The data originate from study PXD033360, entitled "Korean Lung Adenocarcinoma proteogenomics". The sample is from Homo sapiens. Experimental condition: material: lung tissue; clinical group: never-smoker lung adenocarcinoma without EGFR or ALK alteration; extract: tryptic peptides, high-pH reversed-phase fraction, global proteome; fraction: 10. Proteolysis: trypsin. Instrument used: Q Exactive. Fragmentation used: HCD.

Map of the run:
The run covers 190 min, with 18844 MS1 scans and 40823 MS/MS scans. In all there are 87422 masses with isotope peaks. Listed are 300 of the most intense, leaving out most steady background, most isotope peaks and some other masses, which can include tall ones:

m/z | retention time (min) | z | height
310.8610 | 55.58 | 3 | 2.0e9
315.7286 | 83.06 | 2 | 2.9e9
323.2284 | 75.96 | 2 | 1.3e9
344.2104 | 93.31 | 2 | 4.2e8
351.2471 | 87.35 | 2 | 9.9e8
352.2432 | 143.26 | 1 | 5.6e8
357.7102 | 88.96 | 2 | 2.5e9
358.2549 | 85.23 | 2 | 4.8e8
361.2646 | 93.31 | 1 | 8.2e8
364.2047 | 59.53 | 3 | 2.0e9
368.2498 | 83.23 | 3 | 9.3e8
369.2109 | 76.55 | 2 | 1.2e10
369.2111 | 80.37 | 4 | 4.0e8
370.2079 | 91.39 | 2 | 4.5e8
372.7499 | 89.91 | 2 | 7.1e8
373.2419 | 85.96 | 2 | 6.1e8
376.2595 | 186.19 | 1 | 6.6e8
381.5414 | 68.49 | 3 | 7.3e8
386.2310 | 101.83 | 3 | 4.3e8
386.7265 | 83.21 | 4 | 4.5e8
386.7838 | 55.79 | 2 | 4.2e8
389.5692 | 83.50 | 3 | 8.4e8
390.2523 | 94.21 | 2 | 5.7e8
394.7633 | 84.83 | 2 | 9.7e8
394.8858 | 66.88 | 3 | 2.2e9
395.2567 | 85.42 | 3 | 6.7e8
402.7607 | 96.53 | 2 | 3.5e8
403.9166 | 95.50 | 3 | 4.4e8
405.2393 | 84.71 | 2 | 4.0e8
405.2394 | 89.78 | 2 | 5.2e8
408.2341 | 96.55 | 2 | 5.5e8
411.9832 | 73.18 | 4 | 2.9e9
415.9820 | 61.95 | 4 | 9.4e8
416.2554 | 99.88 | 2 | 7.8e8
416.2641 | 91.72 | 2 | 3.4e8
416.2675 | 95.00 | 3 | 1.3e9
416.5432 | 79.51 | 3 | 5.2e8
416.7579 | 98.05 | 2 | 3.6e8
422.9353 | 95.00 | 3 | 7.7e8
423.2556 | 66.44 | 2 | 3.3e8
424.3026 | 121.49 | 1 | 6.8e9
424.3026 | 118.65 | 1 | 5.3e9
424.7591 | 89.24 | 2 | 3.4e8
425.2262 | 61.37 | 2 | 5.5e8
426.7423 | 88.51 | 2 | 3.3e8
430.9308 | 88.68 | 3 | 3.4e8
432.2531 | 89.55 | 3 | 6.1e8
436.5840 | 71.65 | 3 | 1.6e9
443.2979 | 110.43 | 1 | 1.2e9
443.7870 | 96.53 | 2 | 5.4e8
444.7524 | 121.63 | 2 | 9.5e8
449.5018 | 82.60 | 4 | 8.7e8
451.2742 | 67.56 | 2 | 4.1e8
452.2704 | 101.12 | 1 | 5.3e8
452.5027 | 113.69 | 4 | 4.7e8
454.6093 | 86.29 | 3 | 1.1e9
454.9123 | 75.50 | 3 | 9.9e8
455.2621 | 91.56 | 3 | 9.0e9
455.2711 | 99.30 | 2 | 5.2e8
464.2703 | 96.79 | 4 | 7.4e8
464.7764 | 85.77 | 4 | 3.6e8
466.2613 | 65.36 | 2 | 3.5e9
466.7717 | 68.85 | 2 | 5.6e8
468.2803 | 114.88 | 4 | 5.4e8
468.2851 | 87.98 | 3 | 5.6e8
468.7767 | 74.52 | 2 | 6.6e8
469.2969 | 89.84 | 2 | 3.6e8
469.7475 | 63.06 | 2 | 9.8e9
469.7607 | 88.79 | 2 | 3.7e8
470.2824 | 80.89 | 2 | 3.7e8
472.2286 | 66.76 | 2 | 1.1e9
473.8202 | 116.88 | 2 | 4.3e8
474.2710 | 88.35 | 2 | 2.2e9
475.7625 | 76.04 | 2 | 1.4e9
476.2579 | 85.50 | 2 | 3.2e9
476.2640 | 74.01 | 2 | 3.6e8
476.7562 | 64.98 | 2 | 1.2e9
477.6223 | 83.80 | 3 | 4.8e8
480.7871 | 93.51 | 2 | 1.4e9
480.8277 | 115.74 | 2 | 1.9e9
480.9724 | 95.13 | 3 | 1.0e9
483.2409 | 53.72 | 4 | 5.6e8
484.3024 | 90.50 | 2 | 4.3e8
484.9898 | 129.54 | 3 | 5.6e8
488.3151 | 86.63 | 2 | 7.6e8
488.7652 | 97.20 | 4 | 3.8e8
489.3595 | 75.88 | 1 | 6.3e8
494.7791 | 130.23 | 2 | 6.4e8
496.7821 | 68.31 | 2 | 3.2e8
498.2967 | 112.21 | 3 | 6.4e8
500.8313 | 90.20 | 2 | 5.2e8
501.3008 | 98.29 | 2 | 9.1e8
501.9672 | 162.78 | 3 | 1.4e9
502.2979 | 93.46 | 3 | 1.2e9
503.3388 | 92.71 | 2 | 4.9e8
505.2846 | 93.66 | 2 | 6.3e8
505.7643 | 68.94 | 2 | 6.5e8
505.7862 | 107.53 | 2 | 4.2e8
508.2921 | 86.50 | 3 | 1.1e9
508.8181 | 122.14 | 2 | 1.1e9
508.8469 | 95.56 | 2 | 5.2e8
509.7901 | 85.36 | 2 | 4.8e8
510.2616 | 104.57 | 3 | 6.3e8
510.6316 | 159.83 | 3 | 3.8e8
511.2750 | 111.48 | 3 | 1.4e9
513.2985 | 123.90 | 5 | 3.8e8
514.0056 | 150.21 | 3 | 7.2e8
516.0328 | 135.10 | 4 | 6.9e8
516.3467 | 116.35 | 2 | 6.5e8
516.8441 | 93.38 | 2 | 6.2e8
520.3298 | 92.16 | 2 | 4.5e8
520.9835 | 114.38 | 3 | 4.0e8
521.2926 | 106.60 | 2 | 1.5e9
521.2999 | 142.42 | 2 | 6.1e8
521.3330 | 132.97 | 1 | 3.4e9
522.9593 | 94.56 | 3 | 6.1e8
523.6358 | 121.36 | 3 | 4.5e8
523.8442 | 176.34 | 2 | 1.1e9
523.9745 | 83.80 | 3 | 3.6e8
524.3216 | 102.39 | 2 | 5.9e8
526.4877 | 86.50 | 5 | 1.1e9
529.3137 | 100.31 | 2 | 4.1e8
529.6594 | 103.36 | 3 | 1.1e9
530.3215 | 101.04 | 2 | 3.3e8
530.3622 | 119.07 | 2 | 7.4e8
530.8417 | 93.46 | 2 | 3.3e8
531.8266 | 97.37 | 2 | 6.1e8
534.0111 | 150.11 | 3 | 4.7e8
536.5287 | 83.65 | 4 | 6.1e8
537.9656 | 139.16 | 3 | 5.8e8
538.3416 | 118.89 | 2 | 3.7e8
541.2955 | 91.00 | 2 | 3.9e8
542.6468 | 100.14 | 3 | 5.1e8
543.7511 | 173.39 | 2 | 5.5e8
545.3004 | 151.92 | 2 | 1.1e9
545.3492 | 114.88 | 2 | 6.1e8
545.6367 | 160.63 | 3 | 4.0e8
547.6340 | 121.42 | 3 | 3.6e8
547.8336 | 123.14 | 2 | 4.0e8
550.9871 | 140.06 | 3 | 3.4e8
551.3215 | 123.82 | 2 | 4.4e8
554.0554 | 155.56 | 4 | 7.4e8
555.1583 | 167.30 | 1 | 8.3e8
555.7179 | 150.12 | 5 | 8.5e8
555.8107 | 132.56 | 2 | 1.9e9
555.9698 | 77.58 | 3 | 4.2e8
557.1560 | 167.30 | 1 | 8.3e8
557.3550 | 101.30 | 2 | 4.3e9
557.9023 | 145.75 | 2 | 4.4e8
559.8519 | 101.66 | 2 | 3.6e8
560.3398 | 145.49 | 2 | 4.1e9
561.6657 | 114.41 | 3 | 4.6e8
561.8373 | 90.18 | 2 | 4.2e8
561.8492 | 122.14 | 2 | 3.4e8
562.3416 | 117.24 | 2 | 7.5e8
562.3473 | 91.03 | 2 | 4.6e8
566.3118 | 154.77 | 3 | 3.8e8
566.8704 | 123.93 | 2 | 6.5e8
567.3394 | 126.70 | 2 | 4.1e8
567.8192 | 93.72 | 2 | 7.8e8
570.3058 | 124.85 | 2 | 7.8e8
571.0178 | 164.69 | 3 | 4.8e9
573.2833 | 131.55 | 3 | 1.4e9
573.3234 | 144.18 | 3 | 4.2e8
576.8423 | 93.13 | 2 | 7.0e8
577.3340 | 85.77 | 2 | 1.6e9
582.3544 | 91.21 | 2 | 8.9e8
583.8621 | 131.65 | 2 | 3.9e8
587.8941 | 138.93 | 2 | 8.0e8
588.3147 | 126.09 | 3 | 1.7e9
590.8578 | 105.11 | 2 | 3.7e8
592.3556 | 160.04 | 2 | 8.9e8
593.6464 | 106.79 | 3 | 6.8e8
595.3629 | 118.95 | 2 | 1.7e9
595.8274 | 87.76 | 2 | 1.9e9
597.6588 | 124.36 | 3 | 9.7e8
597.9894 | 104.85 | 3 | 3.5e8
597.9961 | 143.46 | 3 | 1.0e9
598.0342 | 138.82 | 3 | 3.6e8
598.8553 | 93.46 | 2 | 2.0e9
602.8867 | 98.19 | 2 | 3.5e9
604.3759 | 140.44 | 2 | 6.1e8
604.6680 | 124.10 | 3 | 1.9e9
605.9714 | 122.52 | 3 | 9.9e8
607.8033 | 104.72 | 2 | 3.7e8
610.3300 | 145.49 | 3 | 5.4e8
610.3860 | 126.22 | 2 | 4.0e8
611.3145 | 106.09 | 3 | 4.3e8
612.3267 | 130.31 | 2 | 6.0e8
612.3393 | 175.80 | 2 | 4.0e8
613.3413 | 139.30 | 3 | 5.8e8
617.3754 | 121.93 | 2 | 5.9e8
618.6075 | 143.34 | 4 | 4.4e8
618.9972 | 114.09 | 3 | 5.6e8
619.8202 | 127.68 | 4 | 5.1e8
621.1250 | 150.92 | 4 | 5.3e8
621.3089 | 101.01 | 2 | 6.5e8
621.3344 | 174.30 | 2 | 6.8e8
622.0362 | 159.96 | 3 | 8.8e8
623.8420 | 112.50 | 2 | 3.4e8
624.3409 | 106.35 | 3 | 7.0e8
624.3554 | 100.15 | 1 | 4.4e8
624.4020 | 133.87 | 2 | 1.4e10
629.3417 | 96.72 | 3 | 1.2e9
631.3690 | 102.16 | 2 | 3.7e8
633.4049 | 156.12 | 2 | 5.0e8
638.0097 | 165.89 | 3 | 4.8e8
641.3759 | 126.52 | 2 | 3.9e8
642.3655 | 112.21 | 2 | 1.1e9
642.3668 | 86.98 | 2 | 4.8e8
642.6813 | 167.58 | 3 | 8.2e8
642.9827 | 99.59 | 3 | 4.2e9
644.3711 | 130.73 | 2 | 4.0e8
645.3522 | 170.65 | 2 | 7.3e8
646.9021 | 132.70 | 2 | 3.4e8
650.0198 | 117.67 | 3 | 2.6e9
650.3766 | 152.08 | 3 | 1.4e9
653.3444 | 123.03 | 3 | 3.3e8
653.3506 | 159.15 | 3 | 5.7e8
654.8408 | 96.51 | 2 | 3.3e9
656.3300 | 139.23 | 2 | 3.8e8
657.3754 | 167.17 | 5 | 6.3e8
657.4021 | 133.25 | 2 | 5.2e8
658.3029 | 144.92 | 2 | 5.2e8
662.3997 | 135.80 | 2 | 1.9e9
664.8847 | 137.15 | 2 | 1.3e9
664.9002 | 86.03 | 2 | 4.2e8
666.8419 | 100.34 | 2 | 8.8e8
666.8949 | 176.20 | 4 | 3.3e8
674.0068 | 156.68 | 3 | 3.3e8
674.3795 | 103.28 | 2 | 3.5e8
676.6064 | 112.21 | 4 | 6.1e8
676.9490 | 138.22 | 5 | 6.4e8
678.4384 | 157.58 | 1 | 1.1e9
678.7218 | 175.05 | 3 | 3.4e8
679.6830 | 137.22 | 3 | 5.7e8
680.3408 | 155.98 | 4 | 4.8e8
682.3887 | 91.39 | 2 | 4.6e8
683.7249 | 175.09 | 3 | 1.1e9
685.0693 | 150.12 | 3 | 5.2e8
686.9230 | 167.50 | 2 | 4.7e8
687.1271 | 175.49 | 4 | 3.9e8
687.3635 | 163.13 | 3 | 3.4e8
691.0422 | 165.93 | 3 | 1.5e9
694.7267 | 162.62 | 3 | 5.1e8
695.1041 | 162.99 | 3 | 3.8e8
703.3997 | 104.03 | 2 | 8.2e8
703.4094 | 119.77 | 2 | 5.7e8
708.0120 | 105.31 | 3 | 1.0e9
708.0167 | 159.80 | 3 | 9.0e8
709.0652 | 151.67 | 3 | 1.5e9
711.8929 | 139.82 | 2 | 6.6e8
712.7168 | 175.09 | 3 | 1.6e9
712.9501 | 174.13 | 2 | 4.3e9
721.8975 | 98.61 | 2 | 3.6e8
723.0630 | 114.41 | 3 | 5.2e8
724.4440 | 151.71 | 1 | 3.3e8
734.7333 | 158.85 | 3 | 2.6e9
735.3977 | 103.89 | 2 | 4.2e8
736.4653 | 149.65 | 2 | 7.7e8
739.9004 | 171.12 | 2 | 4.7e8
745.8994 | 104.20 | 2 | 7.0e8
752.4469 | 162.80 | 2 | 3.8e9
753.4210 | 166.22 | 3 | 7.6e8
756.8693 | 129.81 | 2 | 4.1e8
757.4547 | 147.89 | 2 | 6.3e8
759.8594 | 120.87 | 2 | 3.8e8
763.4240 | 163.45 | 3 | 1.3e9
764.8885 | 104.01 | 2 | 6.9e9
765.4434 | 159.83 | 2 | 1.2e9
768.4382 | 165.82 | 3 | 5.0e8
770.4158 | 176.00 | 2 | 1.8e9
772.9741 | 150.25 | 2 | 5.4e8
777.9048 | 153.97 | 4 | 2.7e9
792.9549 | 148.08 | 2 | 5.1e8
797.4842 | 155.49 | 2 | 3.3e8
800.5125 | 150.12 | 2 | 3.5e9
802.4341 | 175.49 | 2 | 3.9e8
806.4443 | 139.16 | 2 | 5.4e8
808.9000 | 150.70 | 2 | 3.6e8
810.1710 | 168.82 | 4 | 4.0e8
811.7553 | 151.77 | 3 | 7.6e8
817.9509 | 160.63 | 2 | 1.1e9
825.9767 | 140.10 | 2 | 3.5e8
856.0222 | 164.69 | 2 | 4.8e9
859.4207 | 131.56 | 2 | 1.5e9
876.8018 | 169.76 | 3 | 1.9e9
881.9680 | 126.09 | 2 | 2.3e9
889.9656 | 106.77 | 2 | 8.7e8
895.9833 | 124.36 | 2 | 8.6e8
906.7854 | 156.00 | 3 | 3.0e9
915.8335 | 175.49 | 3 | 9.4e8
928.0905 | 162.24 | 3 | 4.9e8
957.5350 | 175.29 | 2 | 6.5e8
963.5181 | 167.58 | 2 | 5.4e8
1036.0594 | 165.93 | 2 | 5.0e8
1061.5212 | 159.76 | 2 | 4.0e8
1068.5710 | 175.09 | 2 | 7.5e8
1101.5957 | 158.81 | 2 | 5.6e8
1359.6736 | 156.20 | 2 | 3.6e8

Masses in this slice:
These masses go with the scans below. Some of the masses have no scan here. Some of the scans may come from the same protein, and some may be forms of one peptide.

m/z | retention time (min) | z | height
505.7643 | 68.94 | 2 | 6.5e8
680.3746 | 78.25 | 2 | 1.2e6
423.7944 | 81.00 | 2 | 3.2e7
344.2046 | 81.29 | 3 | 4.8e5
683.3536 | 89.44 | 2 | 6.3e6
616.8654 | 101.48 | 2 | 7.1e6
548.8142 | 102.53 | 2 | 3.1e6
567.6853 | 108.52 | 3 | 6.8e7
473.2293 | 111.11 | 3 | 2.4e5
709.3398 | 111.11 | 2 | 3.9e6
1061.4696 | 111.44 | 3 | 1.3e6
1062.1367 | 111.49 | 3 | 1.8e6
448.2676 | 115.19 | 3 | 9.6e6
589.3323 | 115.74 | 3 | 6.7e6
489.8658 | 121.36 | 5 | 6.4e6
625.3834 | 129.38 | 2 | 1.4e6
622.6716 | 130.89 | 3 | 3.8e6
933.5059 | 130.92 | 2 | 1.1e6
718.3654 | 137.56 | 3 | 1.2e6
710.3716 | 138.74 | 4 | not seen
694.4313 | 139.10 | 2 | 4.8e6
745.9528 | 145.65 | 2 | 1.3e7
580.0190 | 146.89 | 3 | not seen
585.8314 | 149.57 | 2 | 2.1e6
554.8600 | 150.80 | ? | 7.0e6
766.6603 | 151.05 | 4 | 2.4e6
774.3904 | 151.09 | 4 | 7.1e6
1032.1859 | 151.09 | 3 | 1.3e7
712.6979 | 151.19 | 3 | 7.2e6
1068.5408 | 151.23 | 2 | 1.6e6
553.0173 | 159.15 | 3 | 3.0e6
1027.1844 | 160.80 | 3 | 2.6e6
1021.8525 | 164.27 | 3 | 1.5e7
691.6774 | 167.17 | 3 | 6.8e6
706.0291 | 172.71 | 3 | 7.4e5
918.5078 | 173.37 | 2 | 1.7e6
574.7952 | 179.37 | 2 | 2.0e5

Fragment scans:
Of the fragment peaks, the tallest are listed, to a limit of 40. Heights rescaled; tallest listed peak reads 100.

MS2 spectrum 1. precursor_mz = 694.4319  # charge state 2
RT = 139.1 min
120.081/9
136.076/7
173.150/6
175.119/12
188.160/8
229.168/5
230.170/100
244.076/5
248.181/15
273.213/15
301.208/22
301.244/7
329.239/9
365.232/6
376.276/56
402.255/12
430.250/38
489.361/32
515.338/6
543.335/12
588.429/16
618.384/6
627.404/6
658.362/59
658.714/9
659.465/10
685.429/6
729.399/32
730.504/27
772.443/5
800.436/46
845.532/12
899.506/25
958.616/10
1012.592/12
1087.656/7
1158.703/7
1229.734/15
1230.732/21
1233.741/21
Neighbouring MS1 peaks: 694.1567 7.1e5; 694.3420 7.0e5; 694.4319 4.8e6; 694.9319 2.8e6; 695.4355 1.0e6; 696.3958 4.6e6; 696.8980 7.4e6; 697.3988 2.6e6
Annotated peaks: 230.170 intact tag, 273.213 a1, 301.208 b1, 376.276 y1, 402.255 a2, 430.250 b2, 489.361 y2, 515.338 a3, 543.335 b3, 588.429 y3, 658.362 b4, 659.465 y4, 685.429 p-H2O^2, 729.399 b5, 730.504 y5, 772.443 a6, 800.436 b6, 845.532 y6, 899.506 b7, 958.616 y7, 1012.592 b8, 1087.656 y8
Match: [+229.1629]-AELDAAVLK[+229.1629]
How sure: firm

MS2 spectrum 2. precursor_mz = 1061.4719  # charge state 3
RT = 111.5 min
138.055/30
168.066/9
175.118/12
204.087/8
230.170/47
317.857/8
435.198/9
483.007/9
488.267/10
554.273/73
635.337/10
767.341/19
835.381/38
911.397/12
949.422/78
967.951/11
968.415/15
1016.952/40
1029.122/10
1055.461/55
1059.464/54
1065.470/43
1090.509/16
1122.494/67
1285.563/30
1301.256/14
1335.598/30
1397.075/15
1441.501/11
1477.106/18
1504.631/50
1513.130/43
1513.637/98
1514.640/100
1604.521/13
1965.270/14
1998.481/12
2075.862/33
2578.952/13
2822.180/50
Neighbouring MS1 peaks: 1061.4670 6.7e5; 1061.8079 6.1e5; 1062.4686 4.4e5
Annotated peaks: 175.118 y1, 230.170 intact tag, 435.198 y4-NH3, 488.267 b3, 554.273 b9^2, 635.337 b4, 767.341 y9, 835.381 b15^2, 911.397 y11, 949.422 b18^2, 968.415 y12, 1055.461 p-H2O^3, 1059.464 b20^2, 1065.470 y13, 1090.509 b9-NH3, 1122.494 y14, 1285.563 y15, 1335.598 b12-NH3, 1504.631 b32^2, 1513.637 y18, 1514.640 y18+i, 2075.862 y24
Match: [+229.1629]-SGNFGGSRN[+0.9840]MGGPYGGGNYGPGGSGGSGGYGGR
How sure: good

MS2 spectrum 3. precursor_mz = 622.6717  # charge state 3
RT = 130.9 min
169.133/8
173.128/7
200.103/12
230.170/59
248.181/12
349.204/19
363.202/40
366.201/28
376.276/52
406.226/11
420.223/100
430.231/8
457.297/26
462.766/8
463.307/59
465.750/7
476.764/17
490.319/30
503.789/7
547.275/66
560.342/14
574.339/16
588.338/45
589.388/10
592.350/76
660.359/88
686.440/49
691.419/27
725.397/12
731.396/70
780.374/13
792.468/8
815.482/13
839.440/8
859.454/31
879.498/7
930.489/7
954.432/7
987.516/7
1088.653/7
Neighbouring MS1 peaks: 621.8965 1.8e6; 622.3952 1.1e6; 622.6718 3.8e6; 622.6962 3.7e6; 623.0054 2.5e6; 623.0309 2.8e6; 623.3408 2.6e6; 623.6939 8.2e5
Annotated peaks: 200.103 AQ internal, 230.170 intact tag, 376.276 y1, 463.307 y2, 547.275 b3, 574.339 y3-H2O, 592.350 y3, 660.359 b4, 691.419 y4, 731.396 b5, 792.468 y5, 859.454 b6, 879.498 y6, 930.489 b7, 987.516 b8
Match: [+229.1629]-AMDLAQAGSTVESK[+229.1629]
How sure: firm

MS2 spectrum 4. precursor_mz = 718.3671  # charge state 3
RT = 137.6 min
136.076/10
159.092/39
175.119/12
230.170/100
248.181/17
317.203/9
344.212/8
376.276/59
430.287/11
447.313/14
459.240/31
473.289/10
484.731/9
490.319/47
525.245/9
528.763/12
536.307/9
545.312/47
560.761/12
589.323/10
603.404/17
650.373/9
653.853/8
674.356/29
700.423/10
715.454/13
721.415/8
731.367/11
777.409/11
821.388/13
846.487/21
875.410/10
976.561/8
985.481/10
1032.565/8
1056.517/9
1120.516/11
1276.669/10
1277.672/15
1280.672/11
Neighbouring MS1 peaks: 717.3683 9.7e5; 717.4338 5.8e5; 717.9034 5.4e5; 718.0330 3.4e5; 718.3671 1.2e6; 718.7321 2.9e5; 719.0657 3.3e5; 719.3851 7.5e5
Annotated peaks: 159.092 W immonium, 230.170 intact tag, 317.203 b1, 376.276 y1, 430.287 b2, 473.289 y2-NH3, 490.319 y2, 545.312 b3, 603.404 y3, 674.356 b4, 700.423 y4-NH3, 821.388 b5, 846.487 y5, 985.481 b7-CH4SO, 1032.565 y6, 1056.517 b8-CH4SO, 1120.516 b8
Match: [+229.1629]-SIDEM[+15.9949]NNAWENLNK[+229.1629] isolated at M+1
How sure: firm

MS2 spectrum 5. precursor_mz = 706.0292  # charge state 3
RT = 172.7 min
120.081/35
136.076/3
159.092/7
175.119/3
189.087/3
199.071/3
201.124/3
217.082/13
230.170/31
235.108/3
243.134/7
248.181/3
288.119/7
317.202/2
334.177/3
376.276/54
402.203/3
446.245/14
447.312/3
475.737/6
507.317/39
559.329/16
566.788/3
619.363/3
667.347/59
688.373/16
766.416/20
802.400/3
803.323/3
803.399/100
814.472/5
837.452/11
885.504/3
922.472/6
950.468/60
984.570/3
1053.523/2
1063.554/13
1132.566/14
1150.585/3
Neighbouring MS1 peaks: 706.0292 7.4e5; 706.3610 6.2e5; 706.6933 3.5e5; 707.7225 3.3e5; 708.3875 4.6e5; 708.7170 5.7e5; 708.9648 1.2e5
Annotated peaks: 120.081 F immonium, 189.087 SE-CO internal, 199.071 SE-H2O internal, 201.124 LS internal, 217.082 SE internal, 230.170 intact tag, 243.134 EL internal, 288.119 SEA internal, 317.202 b1, 334.177 y3^2, 376.276 y1, 446.245 b2, 507.317 y2, 559.329 b3, 667.347 y3, 688.373 b4, 766.416 y4, 803.399 b5, 837.452 y5, 922.472 a6, 950.468 b6, 1053.523 y7, 1063.554 b7, 1132.566 b8-H2O, 1150.585 b8
Match: [+229.1629]-SELEDFLSEAVC[+57.0215]MK[+229.1629]
How sure: firm

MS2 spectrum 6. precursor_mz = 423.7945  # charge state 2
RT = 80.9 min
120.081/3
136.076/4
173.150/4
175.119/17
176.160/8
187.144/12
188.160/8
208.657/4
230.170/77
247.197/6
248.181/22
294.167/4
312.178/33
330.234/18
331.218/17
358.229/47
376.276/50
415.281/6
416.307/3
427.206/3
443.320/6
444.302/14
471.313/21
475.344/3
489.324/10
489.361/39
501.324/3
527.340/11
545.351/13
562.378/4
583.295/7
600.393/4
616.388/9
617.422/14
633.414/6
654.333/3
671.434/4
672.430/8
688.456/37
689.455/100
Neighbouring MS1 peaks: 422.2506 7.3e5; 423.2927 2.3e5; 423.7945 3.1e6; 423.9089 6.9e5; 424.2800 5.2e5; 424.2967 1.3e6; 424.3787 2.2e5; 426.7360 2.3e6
Annotated peaks: nothing assigned
Match: no reliable match

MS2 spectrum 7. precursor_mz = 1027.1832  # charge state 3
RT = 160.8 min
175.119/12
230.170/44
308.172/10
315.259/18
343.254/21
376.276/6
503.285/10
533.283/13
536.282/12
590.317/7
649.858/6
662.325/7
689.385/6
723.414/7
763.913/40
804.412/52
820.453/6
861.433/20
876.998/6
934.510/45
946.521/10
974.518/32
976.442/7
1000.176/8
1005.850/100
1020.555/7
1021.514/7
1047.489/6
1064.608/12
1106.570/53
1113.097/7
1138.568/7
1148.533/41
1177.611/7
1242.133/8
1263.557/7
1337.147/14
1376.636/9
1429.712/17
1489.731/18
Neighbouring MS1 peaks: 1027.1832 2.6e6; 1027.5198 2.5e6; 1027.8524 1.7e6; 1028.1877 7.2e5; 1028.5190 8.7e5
Annotated peaks: 175.119 y1, 230.170 intact tag, 315.259 a1, 343.254 b1, 503.285 b2, 533.283 y5-CH4SO, 590.317 b3, 649.858 b10^2, 662.325 y6-CH4SO, 689.385 b4, 763.913 b12^2, 804.412 b5, 820.453 b13^2, 861.433 b6, 876.998 b14^2, 934.510 b15^2, 946.521 a7, 974.518 b7, 976.442 y9-CH4SO, 1005.850 p-CH4SO^3, 1020.555 b17^2, 1021.514 p-NH3^3, 1047.489 y10-CH4SO, 1106.570 y21-CH4SO^2, 1113.097 b19^2, 1138.568 y21^2, 1148.533 y11-CH4SO, 1177.611 b20^2, 1242.133 b21^2, 1263.557 y12-CH4SO, 1376.636 y13-CH4SO, 1489.731 y14-CH4SO
Match: [+229.1629]-IC[+57.0215]SVDGIPARLDILDTAGQEEFGAM[+15.9949]R
How sure: firm

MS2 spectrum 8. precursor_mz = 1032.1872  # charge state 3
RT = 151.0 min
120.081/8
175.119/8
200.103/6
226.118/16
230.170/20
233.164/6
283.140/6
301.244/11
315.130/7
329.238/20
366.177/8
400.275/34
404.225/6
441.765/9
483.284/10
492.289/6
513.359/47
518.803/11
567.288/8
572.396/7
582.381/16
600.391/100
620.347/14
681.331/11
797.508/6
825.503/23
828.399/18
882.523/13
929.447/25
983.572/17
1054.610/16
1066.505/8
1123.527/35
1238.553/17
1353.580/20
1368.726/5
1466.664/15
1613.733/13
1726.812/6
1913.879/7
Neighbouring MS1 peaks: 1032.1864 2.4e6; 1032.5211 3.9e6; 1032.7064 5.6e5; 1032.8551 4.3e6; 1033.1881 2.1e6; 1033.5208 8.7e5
Annotated peaks: 120.081 F immonium, 175.119 y1, 200.103 AQ internal, 226.118 PQ internal, 230.170 intact tag, 283.140 PQG internal, 301.244 a1, 315.130 QGE internal, 329.238 b1, 400.275 b2, 404.225 y3, 513.359 b3, 567.288 y4, 572.396 a4, 582.381 b4-H2O, 600.391 b4, 681.331 y5, 797.508 a6, 825.503 b6, 828.399 y6, 882.523 b7, 929.447 y7, 983.572 b8, 1054.610 b9, 1066.505 y8, 1123.527 y9, 1238.553 y10, 1353.580 y11, 1368.726 b12, 1466.664 y12, 1613.733 y13, 1726.812 y14
Match: [+229.1629]-VALSPQGTAQGELFLDDGHTFNYQTR
How sure: firm

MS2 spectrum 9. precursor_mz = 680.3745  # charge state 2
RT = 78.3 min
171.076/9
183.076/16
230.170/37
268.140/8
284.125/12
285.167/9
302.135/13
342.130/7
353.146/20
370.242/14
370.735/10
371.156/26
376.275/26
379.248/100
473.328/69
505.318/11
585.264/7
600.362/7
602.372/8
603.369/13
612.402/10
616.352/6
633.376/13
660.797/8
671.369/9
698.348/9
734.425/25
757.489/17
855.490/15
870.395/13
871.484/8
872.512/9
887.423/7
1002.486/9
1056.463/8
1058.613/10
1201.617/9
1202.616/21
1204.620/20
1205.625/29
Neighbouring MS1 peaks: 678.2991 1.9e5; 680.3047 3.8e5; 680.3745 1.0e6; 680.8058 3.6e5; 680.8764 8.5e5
Annotated peaks: 183.076 b2-H2O, 230.170 intact tag, 284.125 b3-H2O, 302.135 b3, 371.156 b4-H2O, 376.275 y1, 473.328 y2, 612.402 y3-NH3, 671.369 p-H2O^2, 757.489 y4, 855.490 y5-NH3, 870.395 b8-NH3, 872.512 y5, 887.423 b8, 1058.613 y7
Match: [+42.0106]-SATSVDQRPK[+229.1629]
How sure: firm

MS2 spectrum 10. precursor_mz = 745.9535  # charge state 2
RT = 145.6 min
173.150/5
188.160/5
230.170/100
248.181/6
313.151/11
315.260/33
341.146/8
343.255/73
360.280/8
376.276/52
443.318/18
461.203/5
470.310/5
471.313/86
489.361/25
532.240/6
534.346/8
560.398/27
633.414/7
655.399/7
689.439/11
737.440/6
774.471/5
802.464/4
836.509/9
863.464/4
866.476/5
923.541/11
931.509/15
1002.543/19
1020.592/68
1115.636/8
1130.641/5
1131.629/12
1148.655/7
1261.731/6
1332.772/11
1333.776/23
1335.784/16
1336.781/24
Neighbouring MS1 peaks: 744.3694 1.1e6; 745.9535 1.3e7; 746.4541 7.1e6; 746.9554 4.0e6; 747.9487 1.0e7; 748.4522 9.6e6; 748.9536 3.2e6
Annotated peaks: 230.170 intact tag, 313.151 QPS internal, 315.260 a1, 343.255 b1, 376.276 y1, 443.318 a2, 461.203 PSFE internal, 471.313 b2, 489.361 y2, 532.240 PSFEA internal, 560.398 y3, 655.399 b4, 689.439 y4, 737.440 p-NH3^2, 774.471 a5, 802.464 b5, 836.509 y5, 923.541 y6, 931.509 b6, 1002.543 b7, 1020.592 y7, 1115.636 b8, 1130.641 y8-H2O, 1131.629 y8-NH3, 1148.655 y8
Match: [+229.1629]-LQPSFEALK[+229.1629]
How sure: firm

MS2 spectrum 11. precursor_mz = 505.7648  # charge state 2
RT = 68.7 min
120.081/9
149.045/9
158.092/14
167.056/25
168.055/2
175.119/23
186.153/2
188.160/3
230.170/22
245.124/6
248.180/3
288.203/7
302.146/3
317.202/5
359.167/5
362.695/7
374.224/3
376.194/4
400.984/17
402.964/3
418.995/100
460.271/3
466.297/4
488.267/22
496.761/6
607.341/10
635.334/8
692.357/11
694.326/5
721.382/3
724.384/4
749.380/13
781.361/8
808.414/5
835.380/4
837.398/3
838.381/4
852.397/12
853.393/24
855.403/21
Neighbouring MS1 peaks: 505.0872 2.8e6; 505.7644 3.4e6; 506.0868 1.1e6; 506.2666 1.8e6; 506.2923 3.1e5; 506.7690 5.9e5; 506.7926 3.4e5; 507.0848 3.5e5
Relative to scan 2, this peptide measures about 2171.88 Da lighter. The peaks in common include that scan's b3, b4 and y1.
Annotated peaks: 120.081 F immonium, 158.092 y1-NH3, 175.119 y1, 230.170 intact tag, 245.124 y2-NH3, 302.146 y3-NH3, 317.202 b1, 359.167 y4-NH3, 374.224 b2, 376.194 y4, 460.271 a3, 488.267 b3, 496.761 p-H2O^2, 607.341 a4, 635.334 b4, 692.357 b5, 694.326 y7, 721.382 a6, 749.380 b6
Match: [+229.1629]-SGNFGGSR
How sure: firm

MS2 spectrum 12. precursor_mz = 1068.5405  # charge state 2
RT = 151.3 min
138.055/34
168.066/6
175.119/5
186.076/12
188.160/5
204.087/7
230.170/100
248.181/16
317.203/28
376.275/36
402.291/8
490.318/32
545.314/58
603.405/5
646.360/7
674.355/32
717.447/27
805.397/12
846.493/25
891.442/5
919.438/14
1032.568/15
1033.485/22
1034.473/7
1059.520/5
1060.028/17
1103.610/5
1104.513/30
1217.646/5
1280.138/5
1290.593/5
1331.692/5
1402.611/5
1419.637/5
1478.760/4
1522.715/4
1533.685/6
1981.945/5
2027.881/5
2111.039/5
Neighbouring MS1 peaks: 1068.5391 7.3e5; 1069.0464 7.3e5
Annotated peaks: 230.170 intact tag, 317.203 b1, 376.275 y1, 402.291 a2, 490.318 y2, 545.314 b3, 603.405 y3, 646.360 a4, 674.355 b4, 717.447 y4, 805.397 b5, 846.493 y5, 891.442 a6, 919.438 b6, 1032.568 y6, 1033.485 b7, 1060.028 p-NH3^2, 1103.610 y7, 1104.513 b8, 1217.646 y8, 1290.593 b9, 1331.692 y9, 1402.611 b10-NH3, 1419.637 b10, 1533.685 b11
Match: [+229.1629]-SIDEMNNAWENLNK[+229.1629]
How sure: firm

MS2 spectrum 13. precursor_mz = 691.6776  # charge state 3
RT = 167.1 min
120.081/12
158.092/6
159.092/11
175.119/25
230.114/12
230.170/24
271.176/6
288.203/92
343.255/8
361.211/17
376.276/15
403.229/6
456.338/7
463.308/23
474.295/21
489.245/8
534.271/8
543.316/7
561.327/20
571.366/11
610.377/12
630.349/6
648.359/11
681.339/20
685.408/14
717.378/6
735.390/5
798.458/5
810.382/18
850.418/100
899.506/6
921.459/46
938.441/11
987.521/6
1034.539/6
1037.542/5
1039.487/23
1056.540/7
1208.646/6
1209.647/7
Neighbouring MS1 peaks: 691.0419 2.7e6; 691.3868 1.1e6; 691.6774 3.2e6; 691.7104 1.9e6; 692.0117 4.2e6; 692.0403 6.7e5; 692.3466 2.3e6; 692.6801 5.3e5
Annotated peaks: 120.081 F immonium, 158.092 y1-NH3, 175.119 y1, 230.114 TQ internal, 230.170 intact tag, 271.176 y2-NH3, 288.203 y2, 361.211 b1, 403.229 y3, 474.295 b2, 534.271 y4, 543.316 b3-H2O, 561.327 b3, 630.349 b4-H2O, 648.359 b4, 681.339 y5, 717.378 b5-H2O, 735.390 b5, 810.382 y6, 850.418 b6, 921.459 b7, 938.441 y7, 1034.539 b8, 1039.487 y8
Match: [+229.1629]-MLSSSDAITQEFMDLR
How sure: firm
Probable second peptide in the scan: [+229.1629]-LLDNWDSVTSTFSK[+229.1629] (3+), giving 376.276 y1, 456.338 b2, 463.308 y2, 571.366 b3, 610.377 y3, 685.408 b4, 798.458 y5, 899.506 y6

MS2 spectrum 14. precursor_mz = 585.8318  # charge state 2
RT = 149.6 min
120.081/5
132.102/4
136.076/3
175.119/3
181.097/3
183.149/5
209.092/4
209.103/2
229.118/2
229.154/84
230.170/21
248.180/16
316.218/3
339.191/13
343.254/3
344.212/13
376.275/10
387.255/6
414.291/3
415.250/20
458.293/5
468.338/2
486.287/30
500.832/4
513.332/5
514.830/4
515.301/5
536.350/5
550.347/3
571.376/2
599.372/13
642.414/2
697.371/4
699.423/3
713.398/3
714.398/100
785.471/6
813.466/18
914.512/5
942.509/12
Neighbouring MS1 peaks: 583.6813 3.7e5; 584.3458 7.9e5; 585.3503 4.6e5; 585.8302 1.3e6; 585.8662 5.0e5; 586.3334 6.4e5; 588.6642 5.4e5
Annotated peaks: 132.102 y1, 229.118 LD internal, 229.154 y2, 230.170 intact tag, 316.218 a1, 344.212 b1, 387.255 a2, 415.250 b2, 458.293 a3, 486.287 b3, 571.376 a4, 599.372 b4, 697.371 b5-NH3, 714.398 b5, 785.471 a6, 813.466 b6, 914.512 a7, 942.509 b7
Match: [+229.1629]-NAALDVEPI
How sure: firm

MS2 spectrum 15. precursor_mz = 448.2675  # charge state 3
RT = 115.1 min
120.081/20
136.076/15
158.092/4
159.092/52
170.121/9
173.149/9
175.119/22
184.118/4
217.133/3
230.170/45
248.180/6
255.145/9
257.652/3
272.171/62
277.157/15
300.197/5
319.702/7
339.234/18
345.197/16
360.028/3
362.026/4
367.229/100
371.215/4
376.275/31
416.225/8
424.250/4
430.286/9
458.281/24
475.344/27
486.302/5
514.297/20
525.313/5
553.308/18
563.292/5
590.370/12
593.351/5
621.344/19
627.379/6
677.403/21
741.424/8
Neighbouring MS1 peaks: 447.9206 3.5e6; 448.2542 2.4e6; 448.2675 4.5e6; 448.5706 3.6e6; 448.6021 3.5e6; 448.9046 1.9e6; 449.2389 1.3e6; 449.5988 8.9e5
Annotated peaks: 159.092 W immonium, 184.118 b1^2, 230.170 intact tag, 277.157 b2^2, 339.234 a1, 367.229 b1, 376.275 y1, 475.344 y2, 525.313 a2, 553.308 b2, 590.370 y3, 677.403 y4
Match: [+229.1629]-HWLSDVK[+229.1629]
How sure: firm

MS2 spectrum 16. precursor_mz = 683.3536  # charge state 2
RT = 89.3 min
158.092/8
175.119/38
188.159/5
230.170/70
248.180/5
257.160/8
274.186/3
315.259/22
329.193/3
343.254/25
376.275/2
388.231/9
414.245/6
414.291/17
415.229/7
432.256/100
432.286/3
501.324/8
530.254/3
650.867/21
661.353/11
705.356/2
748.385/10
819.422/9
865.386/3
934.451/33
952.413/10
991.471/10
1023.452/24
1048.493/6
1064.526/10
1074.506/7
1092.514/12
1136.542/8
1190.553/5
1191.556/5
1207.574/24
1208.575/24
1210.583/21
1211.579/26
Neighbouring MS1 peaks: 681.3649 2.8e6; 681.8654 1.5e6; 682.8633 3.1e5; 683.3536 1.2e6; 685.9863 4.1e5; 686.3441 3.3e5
Annotated peaks: 158.092 y1-NH3, 175.119 y1, 230.170 intact tag, 257.160 y2-NH3, 274.186 y2, 315.259 a1, 343.254 b1, 414.245 y4-H2O, 414.291 b2, 415.229 y4-NH3, 432.256 y4, 501.324 b3, 530.254 y5-NH3, 661.353 b4, 705.356 y7, 748.385 b5, 819.422 b6, 865.386 y8, 934.451 b7, 952.413 y9, 991.471 b8, 1023.452 y10, 1064.526 a9, 1074.506 b9-H2O, 1092.514 b9
Match: [+229.1629]-LASC[+57.0215]SADGTVR
How sure: firm

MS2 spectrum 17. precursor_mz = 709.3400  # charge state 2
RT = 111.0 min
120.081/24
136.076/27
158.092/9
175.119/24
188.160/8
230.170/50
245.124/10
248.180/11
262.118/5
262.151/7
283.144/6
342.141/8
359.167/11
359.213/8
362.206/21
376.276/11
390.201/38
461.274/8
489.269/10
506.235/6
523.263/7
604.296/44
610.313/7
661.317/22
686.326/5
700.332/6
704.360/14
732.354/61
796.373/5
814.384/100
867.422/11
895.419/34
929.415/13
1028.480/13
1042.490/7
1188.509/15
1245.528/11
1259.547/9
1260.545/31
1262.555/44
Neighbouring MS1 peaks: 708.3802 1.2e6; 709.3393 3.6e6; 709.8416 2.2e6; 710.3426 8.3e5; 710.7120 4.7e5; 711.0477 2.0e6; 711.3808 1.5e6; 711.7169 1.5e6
Annotated peaks: 120.081 F immonium, 136.076 Y immonium, 158.092 y1-NH3, 175.119 y1, 230.170 intact tag, 245.124 y2-NH3, 262.118 FN internal, 262.151 y2, 359.167 y3-NH3, 362.206 a1, 390.201 b1, 461.274 a2, 489.269 b2, 506.235 y4-NH3, 523.263 y4, 604.296 b3, 661.317 b4, 686.326 y5, 700.332 p-H2O^2, 704.360 a5, 732.354 b5, 796.373 y7-H2O, 814.384 y7, 867.422 a6, 895.419 b6, 929.415 y8, 1028.480 y9, 1042.490 b7
Match: [+229.1629]-C[+57.0215]VDGAYFNSR
How sure: firm

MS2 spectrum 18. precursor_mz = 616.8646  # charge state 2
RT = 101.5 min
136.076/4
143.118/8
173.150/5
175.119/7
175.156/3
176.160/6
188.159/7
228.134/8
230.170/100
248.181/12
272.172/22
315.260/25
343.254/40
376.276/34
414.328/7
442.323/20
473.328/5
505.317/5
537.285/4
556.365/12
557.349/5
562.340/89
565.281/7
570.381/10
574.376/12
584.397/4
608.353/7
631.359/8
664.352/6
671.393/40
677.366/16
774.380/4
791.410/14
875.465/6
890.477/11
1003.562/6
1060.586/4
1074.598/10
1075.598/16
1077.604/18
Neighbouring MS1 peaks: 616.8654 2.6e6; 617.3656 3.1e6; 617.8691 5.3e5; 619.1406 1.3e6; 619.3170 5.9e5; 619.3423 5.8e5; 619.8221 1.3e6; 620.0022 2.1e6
Annotated peaks: 230.170 intact tag, 315.260 a1, 343.254 b1, 376.276 y1, 414.328 a2, 442.323 b2, 505.317 y2, 556.365 b3, 562.340 y3, 608.353 p-NH3^2, 671.393 b4, 677.366 y4, 774.380 y5-NH3, 791.410 y5, 890.477 y6
Match: [+229.1629]-LVNN[+0.9840]GEK[+229.1629]
How sure: firm

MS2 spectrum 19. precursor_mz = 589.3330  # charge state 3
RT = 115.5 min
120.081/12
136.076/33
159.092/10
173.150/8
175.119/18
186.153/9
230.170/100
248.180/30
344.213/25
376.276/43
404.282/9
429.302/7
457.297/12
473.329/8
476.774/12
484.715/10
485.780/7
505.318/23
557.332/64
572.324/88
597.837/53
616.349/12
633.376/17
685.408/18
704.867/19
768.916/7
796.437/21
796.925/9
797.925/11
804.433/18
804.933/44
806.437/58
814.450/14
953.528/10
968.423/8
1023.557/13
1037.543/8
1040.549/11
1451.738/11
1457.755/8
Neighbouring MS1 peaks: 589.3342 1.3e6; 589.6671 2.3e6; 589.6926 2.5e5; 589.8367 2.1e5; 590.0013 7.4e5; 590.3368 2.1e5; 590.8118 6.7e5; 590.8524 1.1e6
Annotated peaks: 136.076 Y immonium, 230.170 intact tag, 344.213 b1, 376.276 y1, 429.302 a2, 457.297 b2, 476.774 y5^2, 485.780 b6^2, 505.318 y2, 572.324 b3, 597.837 y7^2, 616.349 y3-NH3, 633.376 y3, 685.408 b4, 796.437 y4, 814.450 b5, 953.528 b6-NH3
Match: [+229.1629]-NLDLERYQEK[+229.1629]
How sure: firm

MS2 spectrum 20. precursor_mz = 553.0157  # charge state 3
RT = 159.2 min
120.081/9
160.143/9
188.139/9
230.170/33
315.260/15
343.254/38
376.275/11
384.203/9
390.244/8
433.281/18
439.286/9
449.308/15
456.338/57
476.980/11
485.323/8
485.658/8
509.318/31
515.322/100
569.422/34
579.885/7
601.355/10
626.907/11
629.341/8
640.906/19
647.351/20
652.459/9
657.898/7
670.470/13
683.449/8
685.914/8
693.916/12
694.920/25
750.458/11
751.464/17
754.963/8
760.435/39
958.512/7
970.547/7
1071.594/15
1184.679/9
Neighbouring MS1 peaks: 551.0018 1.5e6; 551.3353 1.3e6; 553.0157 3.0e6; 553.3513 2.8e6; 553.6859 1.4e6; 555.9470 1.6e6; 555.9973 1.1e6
Annotated peaks: 120.081 F immonium, 230.170 intact tag, 315.260 a1, 343.254 b1, 449.308 b6^2, 456.338 b2, 569.422 b3, 601.355 y10^2, 629.341 PFRLD internal, 640.906 b9-NH3^2, 652.459 b4-H2O, 657.898 y11^2, 670.470 b4, 754.963 b11-NH3^2, 760.435 y6, 970.547 y8-NH3, 1071.594 y9-NH3, 1184.679 y10-NH3
Match: [+229.1629]-IILTARPFRLDL
How sure: good

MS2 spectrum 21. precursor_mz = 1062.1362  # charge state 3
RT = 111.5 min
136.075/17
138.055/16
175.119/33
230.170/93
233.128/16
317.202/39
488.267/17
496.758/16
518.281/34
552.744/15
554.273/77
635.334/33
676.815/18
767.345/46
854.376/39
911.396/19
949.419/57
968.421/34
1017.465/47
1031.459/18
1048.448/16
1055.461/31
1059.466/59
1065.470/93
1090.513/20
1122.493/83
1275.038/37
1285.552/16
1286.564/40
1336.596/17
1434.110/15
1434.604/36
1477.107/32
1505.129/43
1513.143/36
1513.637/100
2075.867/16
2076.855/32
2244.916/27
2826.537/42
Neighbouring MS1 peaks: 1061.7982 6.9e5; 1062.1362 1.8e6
Annotated peaks: 136.075 Y immonium, 175.119 y1, 230.170 intact tag, 317.202 b1, 488.267 b3, 496.758 b8^2, 552.744 y14-H2O^2, 554.273 b9^2, 635.334 b4, 676.815 b12^2, 767.345 y9, 854.376 y10, 911.396 y11, 949.419 b18^2, 968.421 y12, 1048.448 y13-NH3, 1055.461 p-H2O^3, 1059.466 b20^2, 1065.470 y13, 1090.513 b9-NH3, 1122.493 y14, 1285.552 y15, 1286.564 y15+i, 1513.637 y18, 2075.867 y24, 2076.855 y24+i
Match: [+229.1629]-SGNFGGSRN[+0.9840]MGGPYGGGNYGPGGSGGSGGYGGR isolated at M+2
How sure: good

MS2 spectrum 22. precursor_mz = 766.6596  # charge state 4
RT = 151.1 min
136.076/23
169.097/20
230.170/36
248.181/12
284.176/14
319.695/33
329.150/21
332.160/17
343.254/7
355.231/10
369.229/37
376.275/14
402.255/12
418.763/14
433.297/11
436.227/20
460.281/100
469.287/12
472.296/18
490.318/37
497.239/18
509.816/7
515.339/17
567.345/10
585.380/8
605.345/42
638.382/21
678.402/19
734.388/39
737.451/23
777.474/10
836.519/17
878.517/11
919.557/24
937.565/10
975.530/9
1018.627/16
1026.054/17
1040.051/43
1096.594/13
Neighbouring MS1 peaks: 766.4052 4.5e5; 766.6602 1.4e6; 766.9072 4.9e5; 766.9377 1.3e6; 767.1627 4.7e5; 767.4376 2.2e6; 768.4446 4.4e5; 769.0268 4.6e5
Annotated peaks: 136.076 Y immonium, 230.170 intact tag, 376.275 y1, 402.255 b2, 433.297 y2, 436.227 y6^2, 490.318 y3, 515.339 b3, 605.345 y4, 678.402 b4, 734.388 y5, 777.474 b5, 878.517 b6, 975.530 b16^2, 1040.051 b17^2, 1096.594 b18^2
Match: [+229.1629]-TALYVTPLDRVTEFGGELHEDGGK[+229.1629] isolated at M+1
How sure: firm

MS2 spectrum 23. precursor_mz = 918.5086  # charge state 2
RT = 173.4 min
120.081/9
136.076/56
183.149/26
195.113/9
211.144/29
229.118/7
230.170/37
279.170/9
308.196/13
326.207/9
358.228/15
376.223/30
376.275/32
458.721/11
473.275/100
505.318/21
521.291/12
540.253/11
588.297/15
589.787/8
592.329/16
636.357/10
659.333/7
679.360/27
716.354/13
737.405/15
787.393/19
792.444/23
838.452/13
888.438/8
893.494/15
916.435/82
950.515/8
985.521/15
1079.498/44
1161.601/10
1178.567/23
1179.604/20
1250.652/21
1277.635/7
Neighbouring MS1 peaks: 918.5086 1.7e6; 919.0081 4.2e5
Annotated peaks: 120.081 F immonium, 136.076 Y immonium, 183.149 LP-CO internal, 195.113 PP internal, 211.144 LP internal, 230.170 intact tag, 279.170 y2, 308.196 LPP internal, 358.228 b1, 376.223 y3, 473.275 y4, 521.291 b2, 592.329 b3, 679.360 b4, 792.444 b5, 893.494 b6, 950.515 b7, 1161.601 b9-H2O, 1250.652 b10
Match: [+229.1629]-QYASLTGTQALPPLF
How sure: firm

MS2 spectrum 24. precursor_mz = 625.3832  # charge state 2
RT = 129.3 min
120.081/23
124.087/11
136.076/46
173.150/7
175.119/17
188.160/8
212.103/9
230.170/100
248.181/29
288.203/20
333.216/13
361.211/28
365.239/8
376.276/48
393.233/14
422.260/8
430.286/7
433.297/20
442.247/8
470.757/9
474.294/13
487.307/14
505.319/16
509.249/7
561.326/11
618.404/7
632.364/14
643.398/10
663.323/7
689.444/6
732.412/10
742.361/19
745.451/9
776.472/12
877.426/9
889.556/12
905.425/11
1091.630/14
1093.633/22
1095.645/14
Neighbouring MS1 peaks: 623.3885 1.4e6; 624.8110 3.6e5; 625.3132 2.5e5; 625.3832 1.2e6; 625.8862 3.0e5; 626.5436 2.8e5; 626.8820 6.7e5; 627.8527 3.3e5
Annotated peaks: 230.170 intact tag, 333.216 a1, 361.211 b1, 376.276 y1, 474.294 b2, 487.307 y2-H2O, 505.319 y2, 561.326 b3, 618.404 y3, 632.364 b4, 689.444 y4, 745.451 b5, 776.472 y5, 889.556 y6
Match: [+229.1629]-MISAIEK[+229.1629]
How sure: firm

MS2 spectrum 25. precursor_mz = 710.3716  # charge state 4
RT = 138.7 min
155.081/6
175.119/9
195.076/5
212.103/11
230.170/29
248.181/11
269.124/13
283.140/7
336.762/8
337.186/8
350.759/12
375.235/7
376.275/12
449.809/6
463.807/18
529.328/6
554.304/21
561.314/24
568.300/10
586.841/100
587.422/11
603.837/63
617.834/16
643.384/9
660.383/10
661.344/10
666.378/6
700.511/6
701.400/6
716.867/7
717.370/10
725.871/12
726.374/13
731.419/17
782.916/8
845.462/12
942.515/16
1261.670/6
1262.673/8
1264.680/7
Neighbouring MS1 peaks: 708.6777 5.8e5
Annotated peaks: 175.119 y1, 230.170 intact tag, 269.124 GNP internal, 283.140 PNA internal, 375.235 y3, 561.314 y4, 660.383 y5, 666.378 b4, 725.871 y13-H2O^2, 726.374 y13-NH3^2, 731.419 y6, 845.462 y7, 942.515 y8
Match: [+229.1629]-HGLEVSEMAVSELP[+15.9949]GNPNAVWTVR isolated at M+1
How sure: fair
Could also be: [+229.1629]-HGLEVSEM[+15.9949]AVSELPGNPNAVWTVR isolated at M+1 [speculative]
Same sequence; the site is what is uncertain.

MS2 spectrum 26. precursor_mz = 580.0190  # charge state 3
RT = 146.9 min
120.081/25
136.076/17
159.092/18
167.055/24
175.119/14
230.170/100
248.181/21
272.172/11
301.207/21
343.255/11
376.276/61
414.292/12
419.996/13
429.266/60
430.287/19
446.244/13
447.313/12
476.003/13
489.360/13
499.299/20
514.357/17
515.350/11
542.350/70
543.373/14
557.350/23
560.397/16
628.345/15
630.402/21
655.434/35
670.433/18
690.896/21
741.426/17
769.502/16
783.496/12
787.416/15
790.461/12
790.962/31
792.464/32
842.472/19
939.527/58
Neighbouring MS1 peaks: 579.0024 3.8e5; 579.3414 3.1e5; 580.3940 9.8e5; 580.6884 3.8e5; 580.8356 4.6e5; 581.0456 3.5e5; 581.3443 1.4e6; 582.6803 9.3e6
Annotated peaks: 136.076 Y immonium, 159.092 W immonium, 230.170 intact tag, 376.276 y1, 430.287 b2, 515.350 y2-NH3, 543.373 b3, 630.402 b4
Match: [+229.1629]-SLISWNYLRK[+229.1629]
How sure: good

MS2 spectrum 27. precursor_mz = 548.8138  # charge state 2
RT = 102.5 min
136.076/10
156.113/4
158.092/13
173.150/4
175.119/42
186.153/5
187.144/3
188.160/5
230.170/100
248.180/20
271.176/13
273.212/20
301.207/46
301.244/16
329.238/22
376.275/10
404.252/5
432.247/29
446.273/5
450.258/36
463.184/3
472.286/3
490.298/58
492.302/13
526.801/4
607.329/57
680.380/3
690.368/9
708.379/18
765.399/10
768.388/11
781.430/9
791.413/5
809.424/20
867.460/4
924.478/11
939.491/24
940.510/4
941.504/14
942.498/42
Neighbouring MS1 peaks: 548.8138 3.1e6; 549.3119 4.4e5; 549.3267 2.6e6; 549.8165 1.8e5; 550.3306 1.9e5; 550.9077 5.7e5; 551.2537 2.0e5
Annotated peaks: 136.076 Y immonium, 158.092 y1-NH3, 175.119 y1, 230.170 intact tag, 271.176 y2-NH3, 301.244 a1, 329.238 b1, 472.286 y4-H2O, 490.298 y4, 492.302 b2, 607.329 b3, 680.380 a4, 690.368 b4-H2O, 708.379 b4, 768.388 y6, 781.430 a5, 791.413 b5-H2O, 809.424 b5
Match: [+229.1629]-VYDTTIR
How sure: firm

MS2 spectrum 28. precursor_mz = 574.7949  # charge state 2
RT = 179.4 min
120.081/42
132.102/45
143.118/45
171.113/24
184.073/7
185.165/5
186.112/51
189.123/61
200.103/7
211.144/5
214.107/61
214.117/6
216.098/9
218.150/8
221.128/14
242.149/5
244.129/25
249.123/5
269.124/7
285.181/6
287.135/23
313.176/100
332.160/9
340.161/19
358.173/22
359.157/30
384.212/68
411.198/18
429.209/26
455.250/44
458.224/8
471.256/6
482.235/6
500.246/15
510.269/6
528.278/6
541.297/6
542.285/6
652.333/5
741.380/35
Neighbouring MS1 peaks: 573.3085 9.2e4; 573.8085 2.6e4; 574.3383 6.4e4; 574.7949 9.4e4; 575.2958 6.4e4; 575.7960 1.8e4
Annotated peaks: nothing assigned
Match: unassigned

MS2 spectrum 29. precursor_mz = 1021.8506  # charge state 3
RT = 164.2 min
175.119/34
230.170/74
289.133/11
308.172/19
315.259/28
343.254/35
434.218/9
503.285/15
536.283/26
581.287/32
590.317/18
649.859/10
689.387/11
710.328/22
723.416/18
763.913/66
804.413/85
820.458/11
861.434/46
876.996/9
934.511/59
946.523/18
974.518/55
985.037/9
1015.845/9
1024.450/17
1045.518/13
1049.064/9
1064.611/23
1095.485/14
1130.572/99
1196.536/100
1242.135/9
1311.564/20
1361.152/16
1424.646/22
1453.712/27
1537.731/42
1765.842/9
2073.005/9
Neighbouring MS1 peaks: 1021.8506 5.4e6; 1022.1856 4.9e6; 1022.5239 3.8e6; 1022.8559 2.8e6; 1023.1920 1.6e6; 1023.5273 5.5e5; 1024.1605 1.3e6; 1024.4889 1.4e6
Compared with scan 7, the neutral mass is about 16.00 Da lighter. Recurring here: that scan's b7, b10^2, b12^2, b13^2, b14^2, b15^2, b21^2 and y1. Shifted by that mass, divided by the ion's charge: that scan's y21^2 to 1130.572.
Annotated peaks: 175.119 y1, 230.170 intact tag, 289.133 y2-NH3, 315.259 a1, 343.254 b1, 434.218 y4, 503.285 b2, 581.287 y5, 590.317 b3, 649.859 b10^2, 689.387 b4, 710.328 y6, 763.913 b12^2, 804.413 b5, 820.458 b13^2, 861.434 b6, 876.996 b14^2, 934.511 b15^2, 946.523 a7, 974.518 b7, 985.037 b16^2, 1015.845 p-H2O^3, 1024.450 y9, 1045.518 y19^2, 1049.064 b18^2, 1095.485 y10, 1130.572 y21^2, 1196.536 y11, 1242.135 b21^2, 1311.564 y12, 1361.152 y25^2, 1424.646 y13, 1537.731 y14, 1765.842 y16, 2073.005 y19-NH3
Match: [+229.1629]-IC[+57.0215]SVDGIPARLDILDTAGQEEFGAMR
How sure: firm

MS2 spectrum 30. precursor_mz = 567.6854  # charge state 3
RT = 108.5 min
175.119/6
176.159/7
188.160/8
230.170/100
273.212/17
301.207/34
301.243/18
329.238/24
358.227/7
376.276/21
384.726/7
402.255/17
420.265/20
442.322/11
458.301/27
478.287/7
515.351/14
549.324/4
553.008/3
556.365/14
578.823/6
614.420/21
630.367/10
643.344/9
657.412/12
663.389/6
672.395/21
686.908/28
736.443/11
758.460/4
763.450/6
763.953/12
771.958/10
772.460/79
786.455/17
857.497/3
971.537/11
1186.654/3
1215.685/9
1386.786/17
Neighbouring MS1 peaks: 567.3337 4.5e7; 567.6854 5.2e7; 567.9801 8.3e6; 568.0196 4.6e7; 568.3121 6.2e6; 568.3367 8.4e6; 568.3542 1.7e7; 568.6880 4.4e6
Annotated peaks: 230.170 intact tag, 301.243 a1, 329.238 b1, 376.276 y1, 442.322 b2, 458.301 y6^2, 515.351 y2-NH3, 556.365 b3, 614.420 y3-NH3, 630.367 y9^2, 657.412 b4, 663.389 b10^2, 686.908 y10^2, 758.460 a5, 786.455 b5, 857.497 b6, 971.537 b7
Match: [+229.1629]-VLNTEANVVRK[+229.1629]
How sure: firm

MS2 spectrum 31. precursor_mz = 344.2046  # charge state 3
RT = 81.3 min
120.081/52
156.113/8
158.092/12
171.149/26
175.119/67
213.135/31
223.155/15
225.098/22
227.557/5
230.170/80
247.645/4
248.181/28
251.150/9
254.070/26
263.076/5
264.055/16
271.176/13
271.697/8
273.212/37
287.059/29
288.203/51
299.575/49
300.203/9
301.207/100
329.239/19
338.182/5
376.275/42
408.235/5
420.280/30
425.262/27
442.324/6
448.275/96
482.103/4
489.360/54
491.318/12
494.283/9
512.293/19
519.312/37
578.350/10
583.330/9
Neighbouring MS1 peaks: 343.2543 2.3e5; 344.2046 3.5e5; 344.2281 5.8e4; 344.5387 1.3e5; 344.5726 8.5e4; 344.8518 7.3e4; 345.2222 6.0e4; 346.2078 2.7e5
Annotated peaks: 120.081 F immonium, 158.092 y1-NH3, 175.119 y1, 213.135 y3^2, 223.155 HI-CO internal, 225.098 SH internal, 230.170 intact tag, 247.645 y4-H2O^2, 251.150 HI internal, 271.176 y2-NH3, 273.212 a1, 288.203 y2, 301.207 b1, 338.182 SHI internal, 408.235 y3-NH3, 420.280 a2, 425.262 y3, 448.275 b2, 491.318 a3, 494.283 y4-H2O, 512.293 y4, 519.312 b3, 583.330 y5
Match: [+229.1629]-AFASHIR
How sure: firm

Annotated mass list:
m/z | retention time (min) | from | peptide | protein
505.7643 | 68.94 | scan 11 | [+229.1629]-SGNFGGSR | HNRNPA2B1
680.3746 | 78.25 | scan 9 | [+42.0106]-SATSVDQRPK[+229.1629] | YTHDF3
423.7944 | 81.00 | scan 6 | unassigned | -
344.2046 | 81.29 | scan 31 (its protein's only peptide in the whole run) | [+229.1629]-AFASHIR | MRPL53 (rests on one peptide)
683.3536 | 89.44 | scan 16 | [+229.1629]-LASC[+57.0215]SADGTVR | STRN4
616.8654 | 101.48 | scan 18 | [+229.1629]-LVNN[+0.9840]GEK[+229.1629] | SF3B3
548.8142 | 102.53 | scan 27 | [+229.1629]-VYDTTIR | MACF1
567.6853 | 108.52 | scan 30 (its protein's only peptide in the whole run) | [+229.1629]-VLNTEANVVRK[+229.1629] | QSOX1 (rests on one peptide)
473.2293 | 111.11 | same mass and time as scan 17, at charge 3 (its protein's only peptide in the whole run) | [+229.1629]-C[+57.0215]VDGAYFNSR | SRPX (rests on one peptide)
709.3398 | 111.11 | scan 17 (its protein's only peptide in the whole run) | [+229.1629]-C[+57.0215]VDGAYFNSR | SRPX (rests on one peptide)
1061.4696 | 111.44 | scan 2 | [+229.1629]-SGNFGGSRN[+0.9840]MGGPYGGGNYGPGGSGGSGGYGGR | HNRNPA2B1
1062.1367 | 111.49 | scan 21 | [+229.1629]-SGNFGGSRN[+0.9840]MGGPYGGGNYGPGGSGGSGGYGGR isolated at M+2 | HNRNPA2B1
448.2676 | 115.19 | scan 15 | [+229.1629]-HWLSDVK[+229.1629] | MACF1
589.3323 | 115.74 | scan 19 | [+229.1629]-NLDLERYQEK[+229.1629] | MACF1
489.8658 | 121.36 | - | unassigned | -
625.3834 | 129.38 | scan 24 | [+229.1629]-MISAIEK[+229.1629] | SF3B3
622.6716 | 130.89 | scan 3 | [+229.1629]-AMDLAQAGSTVESK[+229.1629] | RRP12
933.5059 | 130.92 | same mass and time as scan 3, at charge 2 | [+229.1629]-AMDLAQAGSTVESK[+229.1629] | RRP12
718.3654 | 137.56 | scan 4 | [+229.1629]-SIDEM[+15.9949]NNAWENLNK[+229.1629] isolated at M+1 | MACF1
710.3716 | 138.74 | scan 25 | [+229.1629]-HGLEVSEMAVSELP[+15.9949]GNPNAVWTVR isolated at M+1 (site uncertain) | SF3B3
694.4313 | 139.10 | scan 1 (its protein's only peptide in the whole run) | [+229.1629]-AELDAAVLK[+229.1629] | GTPBP6 (rests on one peptide)
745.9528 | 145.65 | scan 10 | [+229.1629]-LQPSFEALK[+229.1629] | MACF1
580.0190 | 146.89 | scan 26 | [+229.1629]-SLISWNYLRK[+229.1629] | MACF1
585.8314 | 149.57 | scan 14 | [+229.1629]-NAALDVEPI | STRN4
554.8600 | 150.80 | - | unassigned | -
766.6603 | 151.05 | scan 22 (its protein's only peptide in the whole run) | [+229.1629]-TALYVTPLDRVTEFGGELHEDGGK[+229.1629] isolated at M+1 | CGGBP1 (rests on one peptide)
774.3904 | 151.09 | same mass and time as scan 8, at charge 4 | [+229.1629]-VALSPQGTAQGELFLDDGHTFNYQTR | GANAB
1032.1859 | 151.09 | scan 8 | [+229.1629]-VALSPQGTAQGELFLDDGHTFNYQTR | GANAB
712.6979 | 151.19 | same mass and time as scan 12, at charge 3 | [+229.1629]-SIDEMNNAWENLNK[+229.1629] | MACF1
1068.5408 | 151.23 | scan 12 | [+229.1629]-SIDEMNNAWENLNK[+229.1629] | MACF1
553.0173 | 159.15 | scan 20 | [+229.1629]-IILTARPFRLDL | GANAB
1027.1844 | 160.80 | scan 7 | [+229.1629]-IC[+57.0215]SVDGIPARLDILDTAGQEEFGAM[+15.9949]R | RRAS
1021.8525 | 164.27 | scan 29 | [+229.1629]-IC[+57.0215]SVDGIPARLDILDTAGQEEFGAMR | RRAS
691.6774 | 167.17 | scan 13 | [+229.1629]-MLSSSDAITQEFMDLR | MACF1
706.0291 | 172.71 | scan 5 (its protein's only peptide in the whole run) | [+229.1629]-SELEDFLSEAVC[+57.0215]MK[+229.1629] | AXL (rests on one peptide)
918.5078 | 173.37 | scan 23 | [+229.1629]-QYASLTGTQALPPLF | GANAB
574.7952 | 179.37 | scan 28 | unassigned | -

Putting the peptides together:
- Scans 2, 11 and 21: 2 peptides of Heterogeneous nuclear ribonucleoproteins A2/B1 (HNRNPA2B1, P22626). These scans cover residues 318-350 of its 353 residues.
- Scans 4, 10, 12, 13, 15, 19, 26 and 27: 7 peptides of Microtubule-actin cross-linking factor 1, isoforms 1/2/3/4/5 (MACF1, Q9UPN3). These scans cover residues 956-965, 1202-1208, 1239-1248, 1374-1389, 5944-5952, 6086-6099 and 6607-6613 of its 7388 residues.
- Scans 8, 20 and 23: 3 peptides of Neutral alpha-glucosidase AB (GANAB, Q14697). These scans cover residues 149-160, 378-392 and 832-857 of its 944 residues.
- Scans 14 and 16: 2 peptides of Striatin-4 (STRN4, Q9NRL3). These scans cover residues 476-484 and 559-569 of its 753 residues.
- Scans 18, 24 and 25: 3 peptides of Splicing factor 3B subunit 3 (SF3B3, Q15393). These scans cover residues 131-137, 440-463 and 930-936 of its 1217 residues.